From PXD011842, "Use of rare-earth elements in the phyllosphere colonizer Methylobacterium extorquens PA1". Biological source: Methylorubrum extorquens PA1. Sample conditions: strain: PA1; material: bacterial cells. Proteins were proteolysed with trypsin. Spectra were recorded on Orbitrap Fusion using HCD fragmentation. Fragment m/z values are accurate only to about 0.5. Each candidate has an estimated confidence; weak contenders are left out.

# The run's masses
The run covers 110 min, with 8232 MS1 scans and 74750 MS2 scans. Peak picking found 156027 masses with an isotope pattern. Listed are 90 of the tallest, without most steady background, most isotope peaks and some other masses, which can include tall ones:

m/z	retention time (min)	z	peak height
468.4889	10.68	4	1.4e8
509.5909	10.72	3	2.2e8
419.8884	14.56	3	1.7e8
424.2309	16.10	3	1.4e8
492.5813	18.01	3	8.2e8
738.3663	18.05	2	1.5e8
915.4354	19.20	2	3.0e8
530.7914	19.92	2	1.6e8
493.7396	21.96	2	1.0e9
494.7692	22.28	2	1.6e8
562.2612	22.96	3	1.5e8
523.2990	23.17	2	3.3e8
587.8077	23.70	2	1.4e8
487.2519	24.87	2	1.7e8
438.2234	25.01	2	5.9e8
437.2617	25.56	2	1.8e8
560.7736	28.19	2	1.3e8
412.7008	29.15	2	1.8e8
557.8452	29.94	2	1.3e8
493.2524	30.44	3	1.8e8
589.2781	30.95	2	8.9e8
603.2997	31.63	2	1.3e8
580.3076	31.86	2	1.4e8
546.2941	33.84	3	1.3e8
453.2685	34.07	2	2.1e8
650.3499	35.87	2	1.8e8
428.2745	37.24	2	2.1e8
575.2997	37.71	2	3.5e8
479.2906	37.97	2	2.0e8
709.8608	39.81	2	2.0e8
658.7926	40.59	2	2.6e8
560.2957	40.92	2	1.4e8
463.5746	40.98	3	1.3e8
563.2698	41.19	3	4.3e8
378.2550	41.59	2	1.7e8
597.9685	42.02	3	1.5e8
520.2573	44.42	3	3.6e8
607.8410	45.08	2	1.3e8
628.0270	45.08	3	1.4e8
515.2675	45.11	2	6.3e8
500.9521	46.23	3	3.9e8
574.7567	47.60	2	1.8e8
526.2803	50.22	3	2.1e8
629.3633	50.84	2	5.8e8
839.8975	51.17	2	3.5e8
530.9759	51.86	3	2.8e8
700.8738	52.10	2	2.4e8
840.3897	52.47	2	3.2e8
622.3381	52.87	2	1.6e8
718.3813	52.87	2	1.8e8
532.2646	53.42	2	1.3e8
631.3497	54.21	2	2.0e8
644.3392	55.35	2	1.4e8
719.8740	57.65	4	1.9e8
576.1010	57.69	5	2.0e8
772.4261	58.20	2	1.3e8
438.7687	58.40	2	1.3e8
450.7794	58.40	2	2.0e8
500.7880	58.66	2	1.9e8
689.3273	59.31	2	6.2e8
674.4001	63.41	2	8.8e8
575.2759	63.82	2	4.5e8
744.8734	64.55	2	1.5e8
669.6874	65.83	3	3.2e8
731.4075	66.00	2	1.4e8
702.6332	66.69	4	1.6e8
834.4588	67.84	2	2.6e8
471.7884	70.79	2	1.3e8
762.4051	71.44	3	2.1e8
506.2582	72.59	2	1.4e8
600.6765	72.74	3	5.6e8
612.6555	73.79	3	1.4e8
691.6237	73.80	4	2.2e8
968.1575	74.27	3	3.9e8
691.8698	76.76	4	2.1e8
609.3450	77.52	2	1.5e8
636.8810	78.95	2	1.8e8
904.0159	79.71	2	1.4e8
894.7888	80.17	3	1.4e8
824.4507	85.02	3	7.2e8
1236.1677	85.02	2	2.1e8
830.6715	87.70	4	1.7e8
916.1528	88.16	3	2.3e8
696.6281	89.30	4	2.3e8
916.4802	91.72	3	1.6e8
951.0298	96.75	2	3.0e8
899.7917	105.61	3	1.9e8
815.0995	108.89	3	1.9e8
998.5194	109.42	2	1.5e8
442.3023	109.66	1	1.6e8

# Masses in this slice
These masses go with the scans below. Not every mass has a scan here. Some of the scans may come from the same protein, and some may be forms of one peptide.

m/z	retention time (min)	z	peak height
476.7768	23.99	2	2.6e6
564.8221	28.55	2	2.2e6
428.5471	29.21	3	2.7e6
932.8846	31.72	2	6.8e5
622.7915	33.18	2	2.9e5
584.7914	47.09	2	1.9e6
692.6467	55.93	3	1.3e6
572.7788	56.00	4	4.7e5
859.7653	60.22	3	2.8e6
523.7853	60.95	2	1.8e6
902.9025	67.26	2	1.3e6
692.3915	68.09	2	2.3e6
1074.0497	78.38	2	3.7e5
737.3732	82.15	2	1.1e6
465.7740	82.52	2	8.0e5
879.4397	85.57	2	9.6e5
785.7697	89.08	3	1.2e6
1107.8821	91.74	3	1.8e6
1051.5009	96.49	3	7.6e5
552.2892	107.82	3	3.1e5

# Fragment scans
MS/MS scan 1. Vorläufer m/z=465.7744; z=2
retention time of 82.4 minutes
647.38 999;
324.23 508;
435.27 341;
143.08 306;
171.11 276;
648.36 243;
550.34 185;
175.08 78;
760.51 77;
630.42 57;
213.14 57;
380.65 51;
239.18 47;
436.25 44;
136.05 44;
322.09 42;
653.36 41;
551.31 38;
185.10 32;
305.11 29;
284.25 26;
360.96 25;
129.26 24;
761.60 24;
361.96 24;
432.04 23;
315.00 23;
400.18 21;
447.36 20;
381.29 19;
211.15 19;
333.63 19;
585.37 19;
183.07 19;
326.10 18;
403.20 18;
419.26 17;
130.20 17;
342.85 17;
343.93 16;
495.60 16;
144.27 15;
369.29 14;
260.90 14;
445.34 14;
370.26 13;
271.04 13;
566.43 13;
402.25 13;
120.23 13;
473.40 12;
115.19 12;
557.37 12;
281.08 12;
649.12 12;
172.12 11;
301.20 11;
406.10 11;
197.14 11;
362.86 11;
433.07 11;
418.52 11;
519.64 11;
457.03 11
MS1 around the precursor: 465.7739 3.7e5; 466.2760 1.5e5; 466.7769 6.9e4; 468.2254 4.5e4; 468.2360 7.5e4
Peptide candidates:
- GLLPDLFR (99%)
From: Cytochrome c-type biogenesis protein CcmE (ccmE, A9W2K2, Methylorubrum extorquens)
Identified fragments: a_2+ 143.08, b_2+ 171.11, y_1+ 175.08, b_3+ 284.25, y_2-NH3+ 305.11, y_2+ 322.09, y_5++ 324.23, y_6++ 380.65, y_3+ 435.27, y_3+ iso1 436.25, y_4+ 550.34, y_4+ iso1 551.31, y_5-NH3+ 630.42, y_5+ 647.38, y_5+ iso1 648.36, y_6+ 760.51, y_6+ iso1 761.60

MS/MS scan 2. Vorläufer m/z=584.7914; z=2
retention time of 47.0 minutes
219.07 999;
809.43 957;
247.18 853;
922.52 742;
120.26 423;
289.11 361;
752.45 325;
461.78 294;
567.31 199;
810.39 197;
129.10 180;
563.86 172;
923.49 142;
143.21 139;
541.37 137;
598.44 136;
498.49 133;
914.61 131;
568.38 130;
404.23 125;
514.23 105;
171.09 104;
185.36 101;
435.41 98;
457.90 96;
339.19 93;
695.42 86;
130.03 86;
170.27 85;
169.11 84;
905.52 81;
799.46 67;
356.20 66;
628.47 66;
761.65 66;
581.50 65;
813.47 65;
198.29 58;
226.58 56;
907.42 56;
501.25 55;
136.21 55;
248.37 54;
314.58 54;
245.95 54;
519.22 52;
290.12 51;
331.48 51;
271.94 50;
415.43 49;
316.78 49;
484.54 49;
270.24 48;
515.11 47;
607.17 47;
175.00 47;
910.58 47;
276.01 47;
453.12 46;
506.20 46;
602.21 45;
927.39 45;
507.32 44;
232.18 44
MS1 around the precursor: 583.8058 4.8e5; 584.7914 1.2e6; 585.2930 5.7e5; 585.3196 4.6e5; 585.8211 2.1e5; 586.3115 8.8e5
Peptide candidates:
- FVLGGQYDGGR (99%)
From: TonB-dependent receptor (BK022_10100, A0A1S1P1B2, Methylorubrum extorquens)
Identified fragments: imm. Y 136.21, a_2+ 219.07, y_2+ 232.18, b_2+ 247.18, y_3+ 289.11, y_6-H2O++ 339.19, y_4+ 404.23, y_9++ 461.78, y_5+ 567.31, y_6+ 695.42, y_7+ 752.45, y_8+ 809.43, y_8+ iso1 810.39, y_9-NH3+ 905.52, y_9+ 922.52, y_9+ iso1 923.49

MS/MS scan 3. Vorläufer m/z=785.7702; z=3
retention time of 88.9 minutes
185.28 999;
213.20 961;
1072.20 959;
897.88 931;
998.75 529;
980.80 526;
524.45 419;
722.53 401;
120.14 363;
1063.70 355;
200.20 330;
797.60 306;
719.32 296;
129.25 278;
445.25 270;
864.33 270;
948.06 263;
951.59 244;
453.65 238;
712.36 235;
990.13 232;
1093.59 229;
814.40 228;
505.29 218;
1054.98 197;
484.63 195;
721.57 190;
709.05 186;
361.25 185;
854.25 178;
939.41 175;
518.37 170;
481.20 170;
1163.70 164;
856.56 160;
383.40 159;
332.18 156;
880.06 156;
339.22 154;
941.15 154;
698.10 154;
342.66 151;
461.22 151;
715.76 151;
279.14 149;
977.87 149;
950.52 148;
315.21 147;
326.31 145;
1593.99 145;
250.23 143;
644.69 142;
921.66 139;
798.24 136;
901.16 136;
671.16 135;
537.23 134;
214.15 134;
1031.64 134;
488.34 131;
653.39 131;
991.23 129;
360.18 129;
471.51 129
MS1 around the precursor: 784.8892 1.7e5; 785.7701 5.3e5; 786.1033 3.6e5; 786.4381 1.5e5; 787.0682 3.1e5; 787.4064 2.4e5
Peptide candidates:
- LVFTTSLGIEDQALTHALALNK (99%)
From: Adenosine 5'-phosphosulfate reductase (cysH, B7L0Y1, Methylorubrum extorquens)
Identified fragments: imm. F 120.14, a_2+ 185.28, b_2+ 213.20, y_6++ 315.21, a_3+ 332.18, b_3+ 360.18, y_4+ 445.25, b_4+ 461.22, y_13++ 712.36, y_15++ 797.60, y_16++ 854.25, b_16++ 864.33, y_17++ 897.88, y_18++ 948.06, y_9+ 980.80, y_19++ 998.75, y_20++ 1072.20, y_15+ 1593.99

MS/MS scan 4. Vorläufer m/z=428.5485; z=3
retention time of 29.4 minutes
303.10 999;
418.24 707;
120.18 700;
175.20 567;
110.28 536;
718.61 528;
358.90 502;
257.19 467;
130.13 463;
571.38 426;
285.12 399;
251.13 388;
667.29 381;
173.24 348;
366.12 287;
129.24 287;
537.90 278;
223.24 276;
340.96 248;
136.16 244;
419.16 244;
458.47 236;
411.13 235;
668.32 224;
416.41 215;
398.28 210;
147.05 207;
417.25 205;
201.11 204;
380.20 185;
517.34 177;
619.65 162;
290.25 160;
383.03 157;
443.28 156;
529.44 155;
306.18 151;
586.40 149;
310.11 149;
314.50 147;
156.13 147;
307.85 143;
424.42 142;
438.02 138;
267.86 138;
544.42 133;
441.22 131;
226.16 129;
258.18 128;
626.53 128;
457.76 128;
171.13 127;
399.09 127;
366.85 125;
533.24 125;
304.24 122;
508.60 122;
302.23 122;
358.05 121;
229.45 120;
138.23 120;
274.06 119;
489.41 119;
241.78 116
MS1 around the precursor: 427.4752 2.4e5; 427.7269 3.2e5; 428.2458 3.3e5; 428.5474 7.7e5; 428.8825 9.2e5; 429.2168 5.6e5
Peptide candidates: none found

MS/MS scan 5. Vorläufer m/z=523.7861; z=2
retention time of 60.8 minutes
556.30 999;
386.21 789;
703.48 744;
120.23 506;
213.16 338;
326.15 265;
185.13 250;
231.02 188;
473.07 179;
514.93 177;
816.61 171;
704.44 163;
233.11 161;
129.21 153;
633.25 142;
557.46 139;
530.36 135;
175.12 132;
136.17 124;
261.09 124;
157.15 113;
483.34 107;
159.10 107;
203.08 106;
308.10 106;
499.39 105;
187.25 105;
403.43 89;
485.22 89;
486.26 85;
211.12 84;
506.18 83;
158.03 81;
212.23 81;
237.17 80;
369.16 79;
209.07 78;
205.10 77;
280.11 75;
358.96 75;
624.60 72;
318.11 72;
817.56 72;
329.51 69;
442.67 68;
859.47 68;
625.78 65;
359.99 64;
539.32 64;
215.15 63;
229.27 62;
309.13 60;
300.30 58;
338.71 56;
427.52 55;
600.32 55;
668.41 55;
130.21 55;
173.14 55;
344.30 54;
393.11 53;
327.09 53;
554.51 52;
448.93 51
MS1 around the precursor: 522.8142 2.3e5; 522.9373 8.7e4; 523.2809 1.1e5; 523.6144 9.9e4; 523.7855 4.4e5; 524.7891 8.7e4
Peptide candidates:
- ETLFGLPNR (99%)
From: TonB-dependent receptor (BK022_10100, A0A1S1P1B2, Methylorubrum extorquens)
Identified fragments: imm. F 120.23, y_1-H2O+ 157.15, y_1+ 175.12, a_2+ 203.08, b_2-H2O+ 213.16, b_2+ 231.02, b_3-H2O+ 326.15, b_3+ 344.30, y_3-NH3+ 369.16, y_3+ 386.21, y_4+ 499.39, prec-H2O++ 514.93, b_5-H2O+ 530.36, y_5-NH3+ 539.32, y_5+ 556.30, y_5+ iso1 557.46, y_6+ 703.48, y_6+ iso1 704.44, y_7+ 816.61, y_7+ iso1 817.56

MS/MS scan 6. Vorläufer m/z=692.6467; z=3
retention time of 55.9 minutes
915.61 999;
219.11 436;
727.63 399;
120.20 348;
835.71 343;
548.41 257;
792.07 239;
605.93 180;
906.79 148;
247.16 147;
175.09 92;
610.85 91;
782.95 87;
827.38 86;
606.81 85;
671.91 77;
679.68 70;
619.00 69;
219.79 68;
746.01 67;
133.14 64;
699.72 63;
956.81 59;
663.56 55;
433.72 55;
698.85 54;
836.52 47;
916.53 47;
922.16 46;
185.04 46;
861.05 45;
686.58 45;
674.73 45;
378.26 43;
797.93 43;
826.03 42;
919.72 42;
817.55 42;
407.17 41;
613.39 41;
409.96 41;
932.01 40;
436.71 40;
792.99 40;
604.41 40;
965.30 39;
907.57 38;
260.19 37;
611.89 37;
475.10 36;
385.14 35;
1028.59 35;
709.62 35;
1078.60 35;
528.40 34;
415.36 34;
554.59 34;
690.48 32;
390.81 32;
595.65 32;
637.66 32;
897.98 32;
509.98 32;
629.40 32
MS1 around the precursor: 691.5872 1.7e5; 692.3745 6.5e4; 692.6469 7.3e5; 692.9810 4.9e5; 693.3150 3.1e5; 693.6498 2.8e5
Peptide candidates:
- FVC(cam)SEGADDNQFFLRDR (99%)
From: TonB-dependent receptor (BK022_10100, A0A1S1P1B2, Methylorubrum extorquens)
Identified fragments: imm. F 120.20, y_1+ 175.09, a_2+ 219.11, b_2+ 247.16, b_3+ 407.17, b_8++ 433.72, y_8++ or b_10++ 548.41, y_9++ 605.93, y_15+++ 610.85, y_10++ 663.56, y_11++ 698.85, y_12++ 727.63, y_13-H2O++ 782.95, y_13++ 792.07, y_14++ 835.71, y_15-H2O++ or y_15-NH3++ 906.79, y_15++ 915.61

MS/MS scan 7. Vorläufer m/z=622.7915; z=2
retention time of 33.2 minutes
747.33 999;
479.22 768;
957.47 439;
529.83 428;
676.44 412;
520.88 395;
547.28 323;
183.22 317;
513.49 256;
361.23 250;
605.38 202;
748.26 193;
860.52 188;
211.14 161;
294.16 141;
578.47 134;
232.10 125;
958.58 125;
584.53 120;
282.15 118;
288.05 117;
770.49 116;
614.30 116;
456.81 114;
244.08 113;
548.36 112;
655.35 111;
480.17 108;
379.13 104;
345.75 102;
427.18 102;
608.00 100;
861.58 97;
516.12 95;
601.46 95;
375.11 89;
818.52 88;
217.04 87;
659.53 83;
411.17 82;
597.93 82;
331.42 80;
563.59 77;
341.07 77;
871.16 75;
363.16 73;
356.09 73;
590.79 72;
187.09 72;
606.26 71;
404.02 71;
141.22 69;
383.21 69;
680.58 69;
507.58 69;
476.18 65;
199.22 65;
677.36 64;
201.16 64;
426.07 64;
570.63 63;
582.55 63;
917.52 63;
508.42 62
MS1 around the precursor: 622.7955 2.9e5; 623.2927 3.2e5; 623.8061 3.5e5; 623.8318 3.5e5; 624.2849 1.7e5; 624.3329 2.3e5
Peptide candidates:
- ADTPLAEADEGR (99%)
From: Adenosine 5'-phosphosulfate reductase (cysH, B7L0Y1, Methylorubrum extorquens)
Identified fragments: b_2+ 187.09, y_2+ 232.10, b_3+ 288.05, y_3+ 361.23, y_4+ 476.18, y_9++ 479.22, y_10-H2O++ 520.88, y_10++ 529.83, y_5+ 547.28, y_5+ iso1 548.36, y_6+ 676.44, y_6+ iso1 677.36, y_7+ 747.33, y_7+ iso1 748.26, y_8+ 860.52, y_8+ iso1 861.58, y_9+ 957.47, y_9+ iso1 958.58

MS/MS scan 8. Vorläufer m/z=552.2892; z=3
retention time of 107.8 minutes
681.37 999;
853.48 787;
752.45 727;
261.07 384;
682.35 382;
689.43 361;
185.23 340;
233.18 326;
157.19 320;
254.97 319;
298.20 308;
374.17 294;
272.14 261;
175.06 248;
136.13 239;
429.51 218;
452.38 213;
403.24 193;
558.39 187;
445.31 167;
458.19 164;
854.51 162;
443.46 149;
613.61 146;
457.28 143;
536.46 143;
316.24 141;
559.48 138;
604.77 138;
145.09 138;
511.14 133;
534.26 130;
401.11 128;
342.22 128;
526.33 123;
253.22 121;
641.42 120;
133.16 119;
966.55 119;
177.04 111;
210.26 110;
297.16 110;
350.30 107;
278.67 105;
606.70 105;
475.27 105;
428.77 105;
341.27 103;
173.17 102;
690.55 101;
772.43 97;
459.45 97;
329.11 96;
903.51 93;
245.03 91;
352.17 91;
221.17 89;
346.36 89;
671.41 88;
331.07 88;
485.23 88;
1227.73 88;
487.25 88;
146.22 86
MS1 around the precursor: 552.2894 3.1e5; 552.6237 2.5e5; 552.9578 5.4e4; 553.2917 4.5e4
Peptide candidates:
- LALMPYITAMFMPR (98%)
From: Oleate hydratase (KEC54_06770, A0AAX3WIR8, Methylorubrum extorquens)
Identified fragments: imm. Y 136.13, a_2+ or y_1-H2O+ 157.19, y_1+ 175.06, b_2+ 185.23, y_2+ 272.14, b_3+ 298.20, y_5++ 341.27, y_3+ 403.24, b_8-H2O++ 443.46, b_8++ 452.38, b_5+ 526.33, b_6-H2O+ 671.41, y_5+ 681.37, y_5+ iso1 682.35, b_6+ 689.43, b_6+ iso1 690.55, y_6+ 752.45, y_7+ 853.48, y_7+ iso1 854.51, b_8+ 903.51, y_8+ 966.55

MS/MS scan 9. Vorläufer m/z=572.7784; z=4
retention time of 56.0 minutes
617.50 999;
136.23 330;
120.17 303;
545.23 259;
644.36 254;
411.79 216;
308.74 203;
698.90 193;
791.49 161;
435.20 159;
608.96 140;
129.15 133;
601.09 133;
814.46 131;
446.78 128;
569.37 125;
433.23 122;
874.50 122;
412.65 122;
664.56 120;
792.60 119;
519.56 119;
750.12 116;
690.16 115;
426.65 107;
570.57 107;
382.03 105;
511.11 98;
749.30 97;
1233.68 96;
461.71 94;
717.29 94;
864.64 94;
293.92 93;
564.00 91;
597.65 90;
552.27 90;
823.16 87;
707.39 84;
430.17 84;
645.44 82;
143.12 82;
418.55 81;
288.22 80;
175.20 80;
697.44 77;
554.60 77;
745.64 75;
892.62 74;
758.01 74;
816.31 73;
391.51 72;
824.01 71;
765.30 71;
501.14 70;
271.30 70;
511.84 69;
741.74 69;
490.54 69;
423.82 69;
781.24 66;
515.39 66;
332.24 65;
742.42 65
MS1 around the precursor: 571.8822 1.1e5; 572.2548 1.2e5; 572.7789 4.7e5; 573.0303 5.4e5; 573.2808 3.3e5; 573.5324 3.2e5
Peptide candidates:
- ADRSDVFTYPDQTKNDFLR (99%)
From: TonB-dependent receptor (BK022_10100, A0A1S1P1B2, Methylorubrum extorquens)
Identified fragments: imm. F 120.17, imm. Y 136.23, y_1+ 175.20, y_2-NH3+ 271.30, y_2+ 288.22, b_4+ 430.17, y_3+ 435.20, b_8++ 446.78, b_9-H2O++ 519.56, b_5+ 545.23, y_10++ 617.50, b_6+ 644.36, b_6+ iso1 645.44, y_5+ 664.56, b_13++ or y_12++ 749.30, b_7+ 791.49, y_13++ 823.16, b_8-H2O+ 874.50, b_8+ 892.62, y_10+ 1233.68

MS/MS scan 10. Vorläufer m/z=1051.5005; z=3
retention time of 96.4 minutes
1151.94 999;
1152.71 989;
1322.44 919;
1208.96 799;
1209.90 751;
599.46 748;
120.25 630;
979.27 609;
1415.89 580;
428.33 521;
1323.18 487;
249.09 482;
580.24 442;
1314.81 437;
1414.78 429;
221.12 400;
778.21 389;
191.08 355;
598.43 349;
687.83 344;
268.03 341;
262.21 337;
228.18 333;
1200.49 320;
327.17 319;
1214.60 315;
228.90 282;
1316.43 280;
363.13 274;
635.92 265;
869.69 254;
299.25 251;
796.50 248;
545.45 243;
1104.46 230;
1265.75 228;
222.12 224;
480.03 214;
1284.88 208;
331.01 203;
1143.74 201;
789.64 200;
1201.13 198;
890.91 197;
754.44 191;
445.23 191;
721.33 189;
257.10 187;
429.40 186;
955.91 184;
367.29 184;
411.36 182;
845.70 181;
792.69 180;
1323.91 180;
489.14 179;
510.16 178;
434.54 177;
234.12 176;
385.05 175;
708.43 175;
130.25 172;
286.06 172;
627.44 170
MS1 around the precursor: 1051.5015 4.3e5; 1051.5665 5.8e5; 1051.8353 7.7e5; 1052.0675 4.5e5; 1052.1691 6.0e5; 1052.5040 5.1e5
Peptide candidates:
- TFNFGGINPTFADRFDEGGPYAFLNQTR (90%)
From: TonB-dependent receptor (BK022_10100, A0A1S1P1B2, Methylorubrum extorquens)
Identified fragments: imm. F 120.25, a_2+ 221.12, b_2+ 249.09, b_3+ 363.13, b_4+ 510.16, y_6+ 778.21, y_17++ 979.27, b_21-H2O++ 1143.74, y_20++ 1151.94, y_21++ 1208.96, y_24++ 1322.44

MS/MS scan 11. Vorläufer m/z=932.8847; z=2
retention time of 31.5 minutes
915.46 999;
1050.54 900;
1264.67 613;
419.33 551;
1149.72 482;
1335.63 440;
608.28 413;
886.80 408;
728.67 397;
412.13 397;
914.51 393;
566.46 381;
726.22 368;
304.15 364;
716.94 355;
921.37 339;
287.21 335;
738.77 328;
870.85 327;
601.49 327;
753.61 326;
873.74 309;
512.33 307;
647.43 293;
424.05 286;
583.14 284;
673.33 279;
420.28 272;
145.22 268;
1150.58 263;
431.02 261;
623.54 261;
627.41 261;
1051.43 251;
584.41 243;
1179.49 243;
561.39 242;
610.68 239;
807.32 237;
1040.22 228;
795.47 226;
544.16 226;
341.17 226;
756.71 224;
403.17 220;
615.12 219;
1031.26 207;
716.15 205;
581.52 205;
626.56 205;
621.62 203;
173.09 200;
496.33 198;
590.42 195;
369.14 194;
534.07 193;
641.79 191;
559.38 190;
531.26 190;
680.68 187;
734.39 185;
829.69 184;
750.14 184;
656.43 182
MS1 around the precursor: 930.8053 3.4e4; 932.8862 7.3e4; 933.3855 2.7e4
Peptide candidates:
- TANGDAADVENC(cam)EVDER (99%)
From: TonB-dependent receptor (BK022_10100, A0A1S1P1B2, Methylorubrum extorquens)
Identified fragments: a_2+ 145.22, b_2+ 173.09, b_3+ 287.21, y_2+ 304.15, y_3+ 419.33, b_6-H2O+ 512.33, b_7-NH3+ 584.41, b_7+ 601.49, y_5+ 647.43, y_6+ 807.32, y_7+ 921.37, y_8+ 1050.54, y_8+ iso1 1051.43, y_9+ 1149.72, y_9+ iso1 1150.58, y_10+ 1264.67, y_11+ 1335.63

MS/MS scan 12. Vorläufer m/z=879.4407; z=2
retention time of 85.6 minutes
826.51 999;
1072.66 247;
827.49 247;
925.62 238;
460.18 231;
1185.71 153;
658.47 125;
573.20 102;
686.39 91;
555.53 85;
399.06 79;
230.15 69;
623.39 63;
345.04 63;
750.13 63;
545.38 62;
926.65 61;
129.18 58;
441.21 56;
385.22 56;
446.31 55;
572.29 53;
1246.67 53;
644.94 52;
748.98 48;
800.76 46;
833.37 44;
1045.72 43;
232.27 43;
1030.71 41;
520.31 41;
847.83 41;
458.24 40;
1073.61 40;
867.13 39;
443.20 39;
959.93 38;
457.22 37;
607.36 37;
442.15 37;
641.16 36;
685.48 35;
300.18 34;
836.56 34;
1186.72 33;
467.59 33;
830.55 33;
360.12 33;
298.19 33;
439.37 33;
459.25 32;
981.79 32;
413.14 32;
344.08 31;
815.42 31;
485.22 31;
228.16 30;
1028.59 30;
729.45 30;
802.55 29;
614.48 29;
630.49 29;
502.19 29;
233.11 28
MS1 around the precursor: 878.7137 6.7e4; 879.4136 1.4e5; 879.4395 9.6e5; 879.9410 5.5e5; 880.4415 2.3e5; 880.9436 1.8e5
Peptide candidates:
- NDDDILFVPAPDTIGR (99%)
From: TonB-dependent receptor (BK022_10100, A0A1S1P1B2, Methylorubrum extorquens)
Identified fragments: b_2+ 230.15, y_2+ 232.27, b_4-NH3+ 443.20, y_4+ 446.31, b_4+ 460.18, b_5+ 573.20, y_6+ 658.47, b_6+ 686.39, y_7+ 729.45, b_7-H2O+ 815.42, y_8+ 826.51, y_8+ iso1 827.49, b_7+ 833.37, y_9+ 925.62, y_9+ iso1 926.65, y_10+ 1072.66, y_10+ iso1 1073.61, y_11+ 1185.71, y_11+ iso1 1186.72

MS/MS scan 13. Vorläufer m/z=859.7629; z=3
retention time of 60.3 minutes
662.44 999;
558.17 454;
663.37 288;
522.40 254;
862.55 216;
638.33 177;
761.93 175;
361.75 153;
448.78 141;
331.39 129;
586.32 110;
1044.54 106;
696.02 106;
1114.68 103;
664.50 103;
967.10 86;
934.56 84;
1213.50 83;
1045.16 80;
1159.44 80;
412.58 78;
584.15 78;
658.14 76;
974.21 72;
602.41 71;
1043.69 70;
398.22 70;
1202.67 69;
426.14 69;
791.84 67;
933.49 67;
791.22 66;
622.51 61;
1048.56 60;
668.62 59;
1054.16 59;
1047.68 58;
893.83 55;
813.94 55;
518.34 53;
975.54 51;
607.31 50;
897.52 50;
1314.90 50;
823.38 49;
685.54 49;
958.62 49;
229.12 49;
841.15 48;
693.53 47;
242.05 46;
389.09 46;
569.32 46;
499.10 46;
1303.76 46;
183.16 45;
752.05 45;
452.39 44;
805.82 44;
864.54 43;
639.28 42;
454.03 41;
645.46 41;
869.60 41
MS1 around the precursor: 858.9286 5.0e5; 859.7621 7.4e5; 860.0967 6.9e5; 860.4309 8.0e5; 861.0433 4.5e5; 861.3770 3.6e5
Peptide candidates:
- RGPDQNVEFAVTDTNATVPVQYR (99%)
From: Cytochrome c-type biogenesis protein CcmE (ccmE, A9W2K2, Methylorubrum extorquens)
Identified fragments: b_4+ 426.14, b_8++ 448.78, b_9++ 522.40, b_10++ 558.17, b_11++ 607.31, y_5-NH3+ 645.46, b_12++ 658.14, y_5+ 662.44, y_5+ iso1 663.37, y_7+ 862.55, y_8+ 933.49, b_18++ 958.62, b_9+ 1043.69, b_10+ 1114.68, b_11+ 1213.50, b_12+ 1314.90

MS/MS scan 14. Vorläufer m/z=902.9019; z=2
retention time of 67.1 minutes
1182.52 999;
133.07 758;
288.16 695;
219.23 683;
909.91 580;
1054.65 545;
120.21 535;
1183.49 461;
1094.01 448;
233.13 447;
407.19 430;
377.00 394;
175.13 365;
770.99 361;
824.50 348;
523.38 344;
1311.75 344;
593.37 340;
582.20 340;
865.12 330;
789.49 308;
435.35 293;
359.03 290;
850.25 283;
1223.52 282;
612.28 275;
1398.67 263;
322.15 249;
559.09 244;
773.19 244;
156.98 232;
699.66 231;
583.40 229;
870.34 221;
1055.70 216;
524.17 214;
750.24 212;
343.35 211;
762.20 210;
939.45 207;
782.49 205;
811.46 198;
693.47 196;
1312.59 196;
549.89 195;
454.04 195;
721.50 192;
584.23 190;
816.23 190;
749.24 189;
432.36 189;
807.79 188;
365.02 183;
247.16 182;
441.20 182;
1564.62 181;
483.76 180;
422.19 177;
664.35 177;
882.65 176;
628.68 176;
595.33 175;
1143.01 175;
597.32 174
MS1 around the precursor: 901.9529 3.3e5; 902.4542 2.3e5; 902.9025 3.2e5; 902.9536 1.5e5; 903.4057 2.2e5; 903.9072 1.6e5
Relative to scan 6, this peptide measures about 271.13 Da lighter. Recurring here: scan 6's b_2+, b_3+ and y_1+.
Peptide candidates:
- FVC(cam)SEGADDNQFFLR (99%)
From: TonB-dependent receptor (BK022_10100, A0A1S1P1B2, Methylorubrum extorquens)
Identified fragments: y_1+ 175.13, a_2+ 219.23, b_2+ 247.16, y_2+ 288.16, b_3+ 407.19, y_3+ 435.35, y_4+ 582.20, a_5+ 595.33, y_5-NH3+ 693.47, y_6+ 824.50, y_7+ 939.45, y_8+ 1054.65, y_8+ iso1 1055.70, y_10+ 1182.52, y_10+ iso1 1183.49, b_11+ 1223.52, y_11+ 1311.75, y_11+ iso1 1312.59, y_12+ 1398.67

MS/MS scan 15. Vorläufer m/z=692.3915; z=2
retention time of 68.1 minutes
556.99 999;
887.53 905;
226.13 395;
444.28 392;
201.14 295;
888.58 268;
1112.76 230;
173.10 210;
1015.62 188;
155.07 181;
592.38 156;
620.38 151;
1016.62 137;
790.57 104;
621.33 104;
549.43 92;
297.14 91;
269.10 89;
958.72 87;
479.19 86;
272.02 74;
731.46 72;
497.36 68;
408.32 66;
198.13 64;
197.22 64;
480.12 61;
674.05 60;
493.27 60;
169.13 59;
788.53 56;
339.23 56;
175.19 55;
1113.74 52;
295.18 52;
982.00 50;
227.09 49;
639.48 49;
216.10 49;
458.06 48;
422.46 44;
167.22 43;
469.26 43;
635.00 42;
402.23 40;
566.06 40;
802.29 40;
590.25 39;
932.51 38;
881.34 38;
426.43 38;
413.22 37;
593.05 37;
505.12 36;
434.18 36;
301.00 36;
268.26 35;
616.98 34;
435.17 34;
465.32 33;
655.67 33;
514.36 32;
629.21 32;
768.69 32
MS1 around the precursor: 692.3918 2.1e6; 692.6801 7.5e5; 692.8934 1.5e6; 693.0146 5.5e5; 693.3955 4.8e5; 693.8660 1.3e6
Peptide candidates:
- SLAPGAPVAAFGGLR (99%)
From: TonB-dependent receptor (BK022_10100, A0A1S1P1B2, Methylorubrum extorquens)
Identified fragments: a_2+ 173.10, y_1+ 175.19, b_2+ 201.14, y_4+ 402.23, b_5-H2O+ 408.32, b_5+ 426.43, y_9++ 444.28, a_6+ 469.26, b_6-H2O+ 479.19, b_6+ 497.36, y_5+ 549.43, y_12++ 556.99, y_13++ 592.38, y_6+ 620.38, y_8+ 790.57, y_9+ 887.53, y_9+ iso1 888.58, y_10+ 958.72, y_11+ 1015.62, y_11+ iso1 1016.62, y_12+ 1112.76, y_12+ iso1 1113.74

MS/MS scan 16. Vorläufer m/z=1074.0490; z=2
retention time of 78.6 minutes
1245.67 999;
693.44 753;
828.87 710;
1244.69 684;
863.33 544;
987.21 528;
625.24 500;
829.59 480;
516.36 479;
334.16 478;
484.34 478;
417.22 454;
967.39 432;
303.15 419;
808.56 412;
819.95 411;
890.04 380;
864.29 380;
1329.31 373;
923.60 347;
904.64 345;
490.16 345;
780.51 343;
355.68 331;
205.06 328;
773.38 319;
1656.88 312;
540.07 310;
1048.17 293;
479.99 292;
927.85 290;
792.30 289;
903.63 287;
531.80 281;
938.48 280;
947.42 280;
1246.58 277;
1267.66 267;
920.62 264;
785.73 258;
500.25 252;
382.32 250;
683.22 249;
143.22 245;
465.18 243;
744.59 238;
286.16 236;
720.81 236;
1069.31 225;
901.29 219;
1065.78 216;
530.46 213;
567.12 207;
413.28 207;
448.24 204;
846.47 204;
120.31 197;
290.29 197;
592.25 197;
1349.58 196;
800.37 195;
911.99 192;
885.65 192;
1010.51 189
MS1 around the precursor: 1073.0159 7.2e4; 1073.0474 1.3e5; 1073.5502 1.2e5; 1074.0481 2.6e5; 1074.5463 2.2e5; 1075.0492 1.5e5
Peptide candidates:
- GFEASPLGGSPQGVAVYLNGAR (90%)
From: TonB-dependent receptor (BK022_10100, A0A1S1P1B2, Methylorubrum extorquens)
Identified fragments: b_2+ 205.06, y_3-NH3+ 286.16, y_3+ 303.15, b_3+ 334.16, y_4+ 417.22, y_5+ 530.46, y_6+ 693.44, y_7+ 792.30, y_17++ 828.87, y_8-NH3+ 846.47, y_8+ 863.33, y_8+ iso1 864.29, y_12+ 1244.69, b_14-NH3+ 1267.66

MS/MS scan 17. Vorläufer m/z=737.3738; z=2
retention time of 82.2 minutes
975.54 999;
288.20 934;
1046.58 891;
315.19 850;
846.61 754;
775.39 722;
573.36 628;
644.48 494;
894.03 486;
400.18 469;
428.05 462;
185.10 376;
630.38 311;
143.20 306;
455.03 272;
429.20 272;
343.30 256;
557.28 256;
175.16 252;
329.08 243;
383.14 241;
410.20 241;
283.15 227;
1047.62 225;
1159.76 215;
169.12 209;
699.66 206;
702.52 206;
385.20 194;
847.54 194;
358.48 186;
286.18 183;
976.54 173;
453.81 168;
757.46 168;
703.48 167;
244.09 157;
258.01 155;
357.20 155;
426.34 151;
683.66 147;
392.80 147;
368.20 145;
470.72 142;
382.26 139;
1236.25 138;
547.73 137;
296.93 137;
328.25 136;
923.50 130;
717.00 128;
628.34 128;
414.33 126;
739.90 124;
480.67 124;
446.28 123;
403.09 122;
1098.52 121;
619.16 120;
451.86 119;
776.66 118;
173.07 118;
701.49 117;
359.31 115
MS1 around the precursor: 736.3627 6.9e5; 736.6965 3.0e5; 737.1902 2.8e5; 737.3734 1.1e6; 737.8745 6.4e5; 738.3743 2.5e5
Peptide candidates:
- AAGDLAEAMAGLDLR (99%)
From: Adenosine 5'-phosphosulfate reductase (cysH, B7L0Y1, Methylorubrum extorquens)
Identified fragments: b_2+ 143.20, y_1+ 175.16, y_2+ 288.20, b_4+ 315.19, y_3-H2O+ 385.20, a_5+ 400.18, y_3+ 403.09, b_5-H2O+ 410.20, b_5+ 428.05, y_5+ 573.36, b_7+ 628.34, y_6+ 644.48, y_7-H2O+ 757.46, y_7+ 775.39, y_8+ 846.61, y_8+ iso1 847.54, y_9+ 975.54, y_9+ iso1 976.54, y_10+ 1046.58, y_10+ iso1 1047.62, y_11+ 1159.76

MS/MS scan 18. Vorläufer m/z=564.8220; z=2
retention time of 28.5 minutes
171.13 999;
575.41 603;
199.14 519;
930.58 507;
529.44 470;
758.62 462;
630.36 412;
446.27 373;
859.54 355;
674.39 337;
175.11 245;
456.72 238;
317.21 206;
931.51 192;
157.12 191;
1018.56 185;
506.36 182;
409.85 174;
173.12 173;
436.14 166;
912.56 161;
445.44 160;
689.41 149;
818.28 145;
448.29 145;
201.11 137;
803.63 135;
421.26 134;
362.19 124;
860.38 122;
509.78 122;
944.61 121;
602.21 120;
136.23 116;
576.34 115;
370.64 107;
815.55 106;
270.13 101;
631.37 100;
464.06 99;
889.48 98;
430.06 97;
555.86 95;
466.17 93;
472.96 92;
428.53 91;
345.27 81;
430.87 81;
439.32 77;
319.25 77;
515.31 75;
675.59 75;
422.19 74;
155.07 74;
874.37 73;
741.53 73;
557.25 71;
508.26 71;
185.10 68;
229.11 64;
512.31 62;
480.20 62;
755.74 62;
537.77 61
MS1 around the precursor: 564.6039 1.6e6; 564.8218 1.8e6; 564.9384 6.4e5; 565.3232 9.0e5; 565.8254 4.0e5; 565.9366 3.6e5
Peptide candidates:
- VVATQTPSGLR (99%)
From: TonB-dependent receptor (BK022_10100, A0A1S1P1B2, Methylorubrum extorquens)
Identified fragments: y_1-H2O+ 157.12, a_2+ 171.13, y_1+ 175.11, b_2+ 199.14, b_3+ 270.13, y_3+ 345.27, y_9++ 466.17, y_5-NH3+ 512.31, y_10++ 515.31, y_5+ 529.44, prec-H2O++ 555.86, y_6+ 630.36, y_6+ iso1 631.37, y_7-NH3+ 741.53, y_7+ 758.62, y_8+ 859.54, y_8+ iso1 860.38, y_9-H2O+ 912.56, y_9+ 930.58, y_9+ iso1 931.51

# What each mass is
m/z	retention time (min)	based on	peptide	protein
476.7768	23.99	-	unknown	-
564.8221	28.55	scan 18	VVATQTPSGLR	TonB-dependent receptor (A0A1S1P1B2)
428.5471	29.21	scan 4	unknown	-
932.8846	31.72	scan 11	TANGDAADVENC(cam)EVDER	TonB-dependent receptor (A0A1S1P1B2)
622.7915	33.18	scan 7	ADTPLAEADEGR	cysH
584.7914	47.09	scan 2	FVLGGQYDGGR	TonB-dependent receptor (A0A1S1P1B2)
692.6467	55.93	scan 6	FVC(cam)SEGADDNQFFLRDR	TonB-dependent receptor (A0A1S1P1B2)
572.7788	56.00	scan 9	ADRSDVFTYPDQTKNDFLR	TonB-dependent receptor (A0A1S1P1B2)
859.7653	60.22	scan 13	RGPDQNVEFAVTDTNATVPVQYR	ccmE
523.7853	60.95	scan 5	ETLFGLPNR	TonB-dependent receptor (A0A1S1P1B2)
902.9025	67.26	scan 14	FVC(cam)SEGADDNQFFLR	TonB-dependent receptor (A0A1S1P1B2)
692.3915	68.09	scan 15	SLAPGAPVAAFGGLR	TonB-dependent receptor (A0A1S1P1B2)
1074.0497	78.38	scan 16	GFEASPLGGSPQGVAVYLNGAR	TonB-dependent receptor (A0A1S1P1B2)
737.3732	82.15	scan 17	AAGDLAEAMAGLDLR	cysH
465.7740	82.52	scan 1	GLLPDLFR	ccmE
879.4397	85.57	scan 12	NDDDILFVPAPDTIGR	TonB-dependent receptor (A0A1S1P1B2)
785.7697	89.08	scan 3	LVFTTSLGIEDQALTHALALNK	cysH
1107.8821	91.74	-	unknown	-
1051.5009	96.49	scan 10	TFNFGGINPTFADRFDEGGPYAFLNQTR	TonB-dependent receptor (A0A1S1P1B2)
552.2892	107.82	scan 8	LALMPYITAMFMPR	Oleate hydratase (A0AAX3WIR8)

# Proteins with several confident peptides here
- Scans 1 and 13: 2 peptides of Cytochrome c-type biogenesis protein CcmE (ccmE, A9W2K2, Methylorubrum extorquens). These scans cover residues 66-96 of its 177 residues.
- Scans 2, 5, 6, 9, 10, 11, 12, 14, 15, 16 and 18: 11 peptides of TonB-dependent receptor (BK022_10100, A0A1S1P1B2, Methylorubrum extorquens). These scans cover residues 51-61, 123-144, 284-302, 330-363, 375-402, 418-437, 619-634 and 806-820 of its 841 residues.
- Scans 3, 7 and 17: 3 peptides of Adenosine 5'-phosphosulfate reductase (cysH, B7L0Y1, Methylorubrum extorquens). These scans cover residues 8-22, 36-57 and 153-164 of its 269 residues.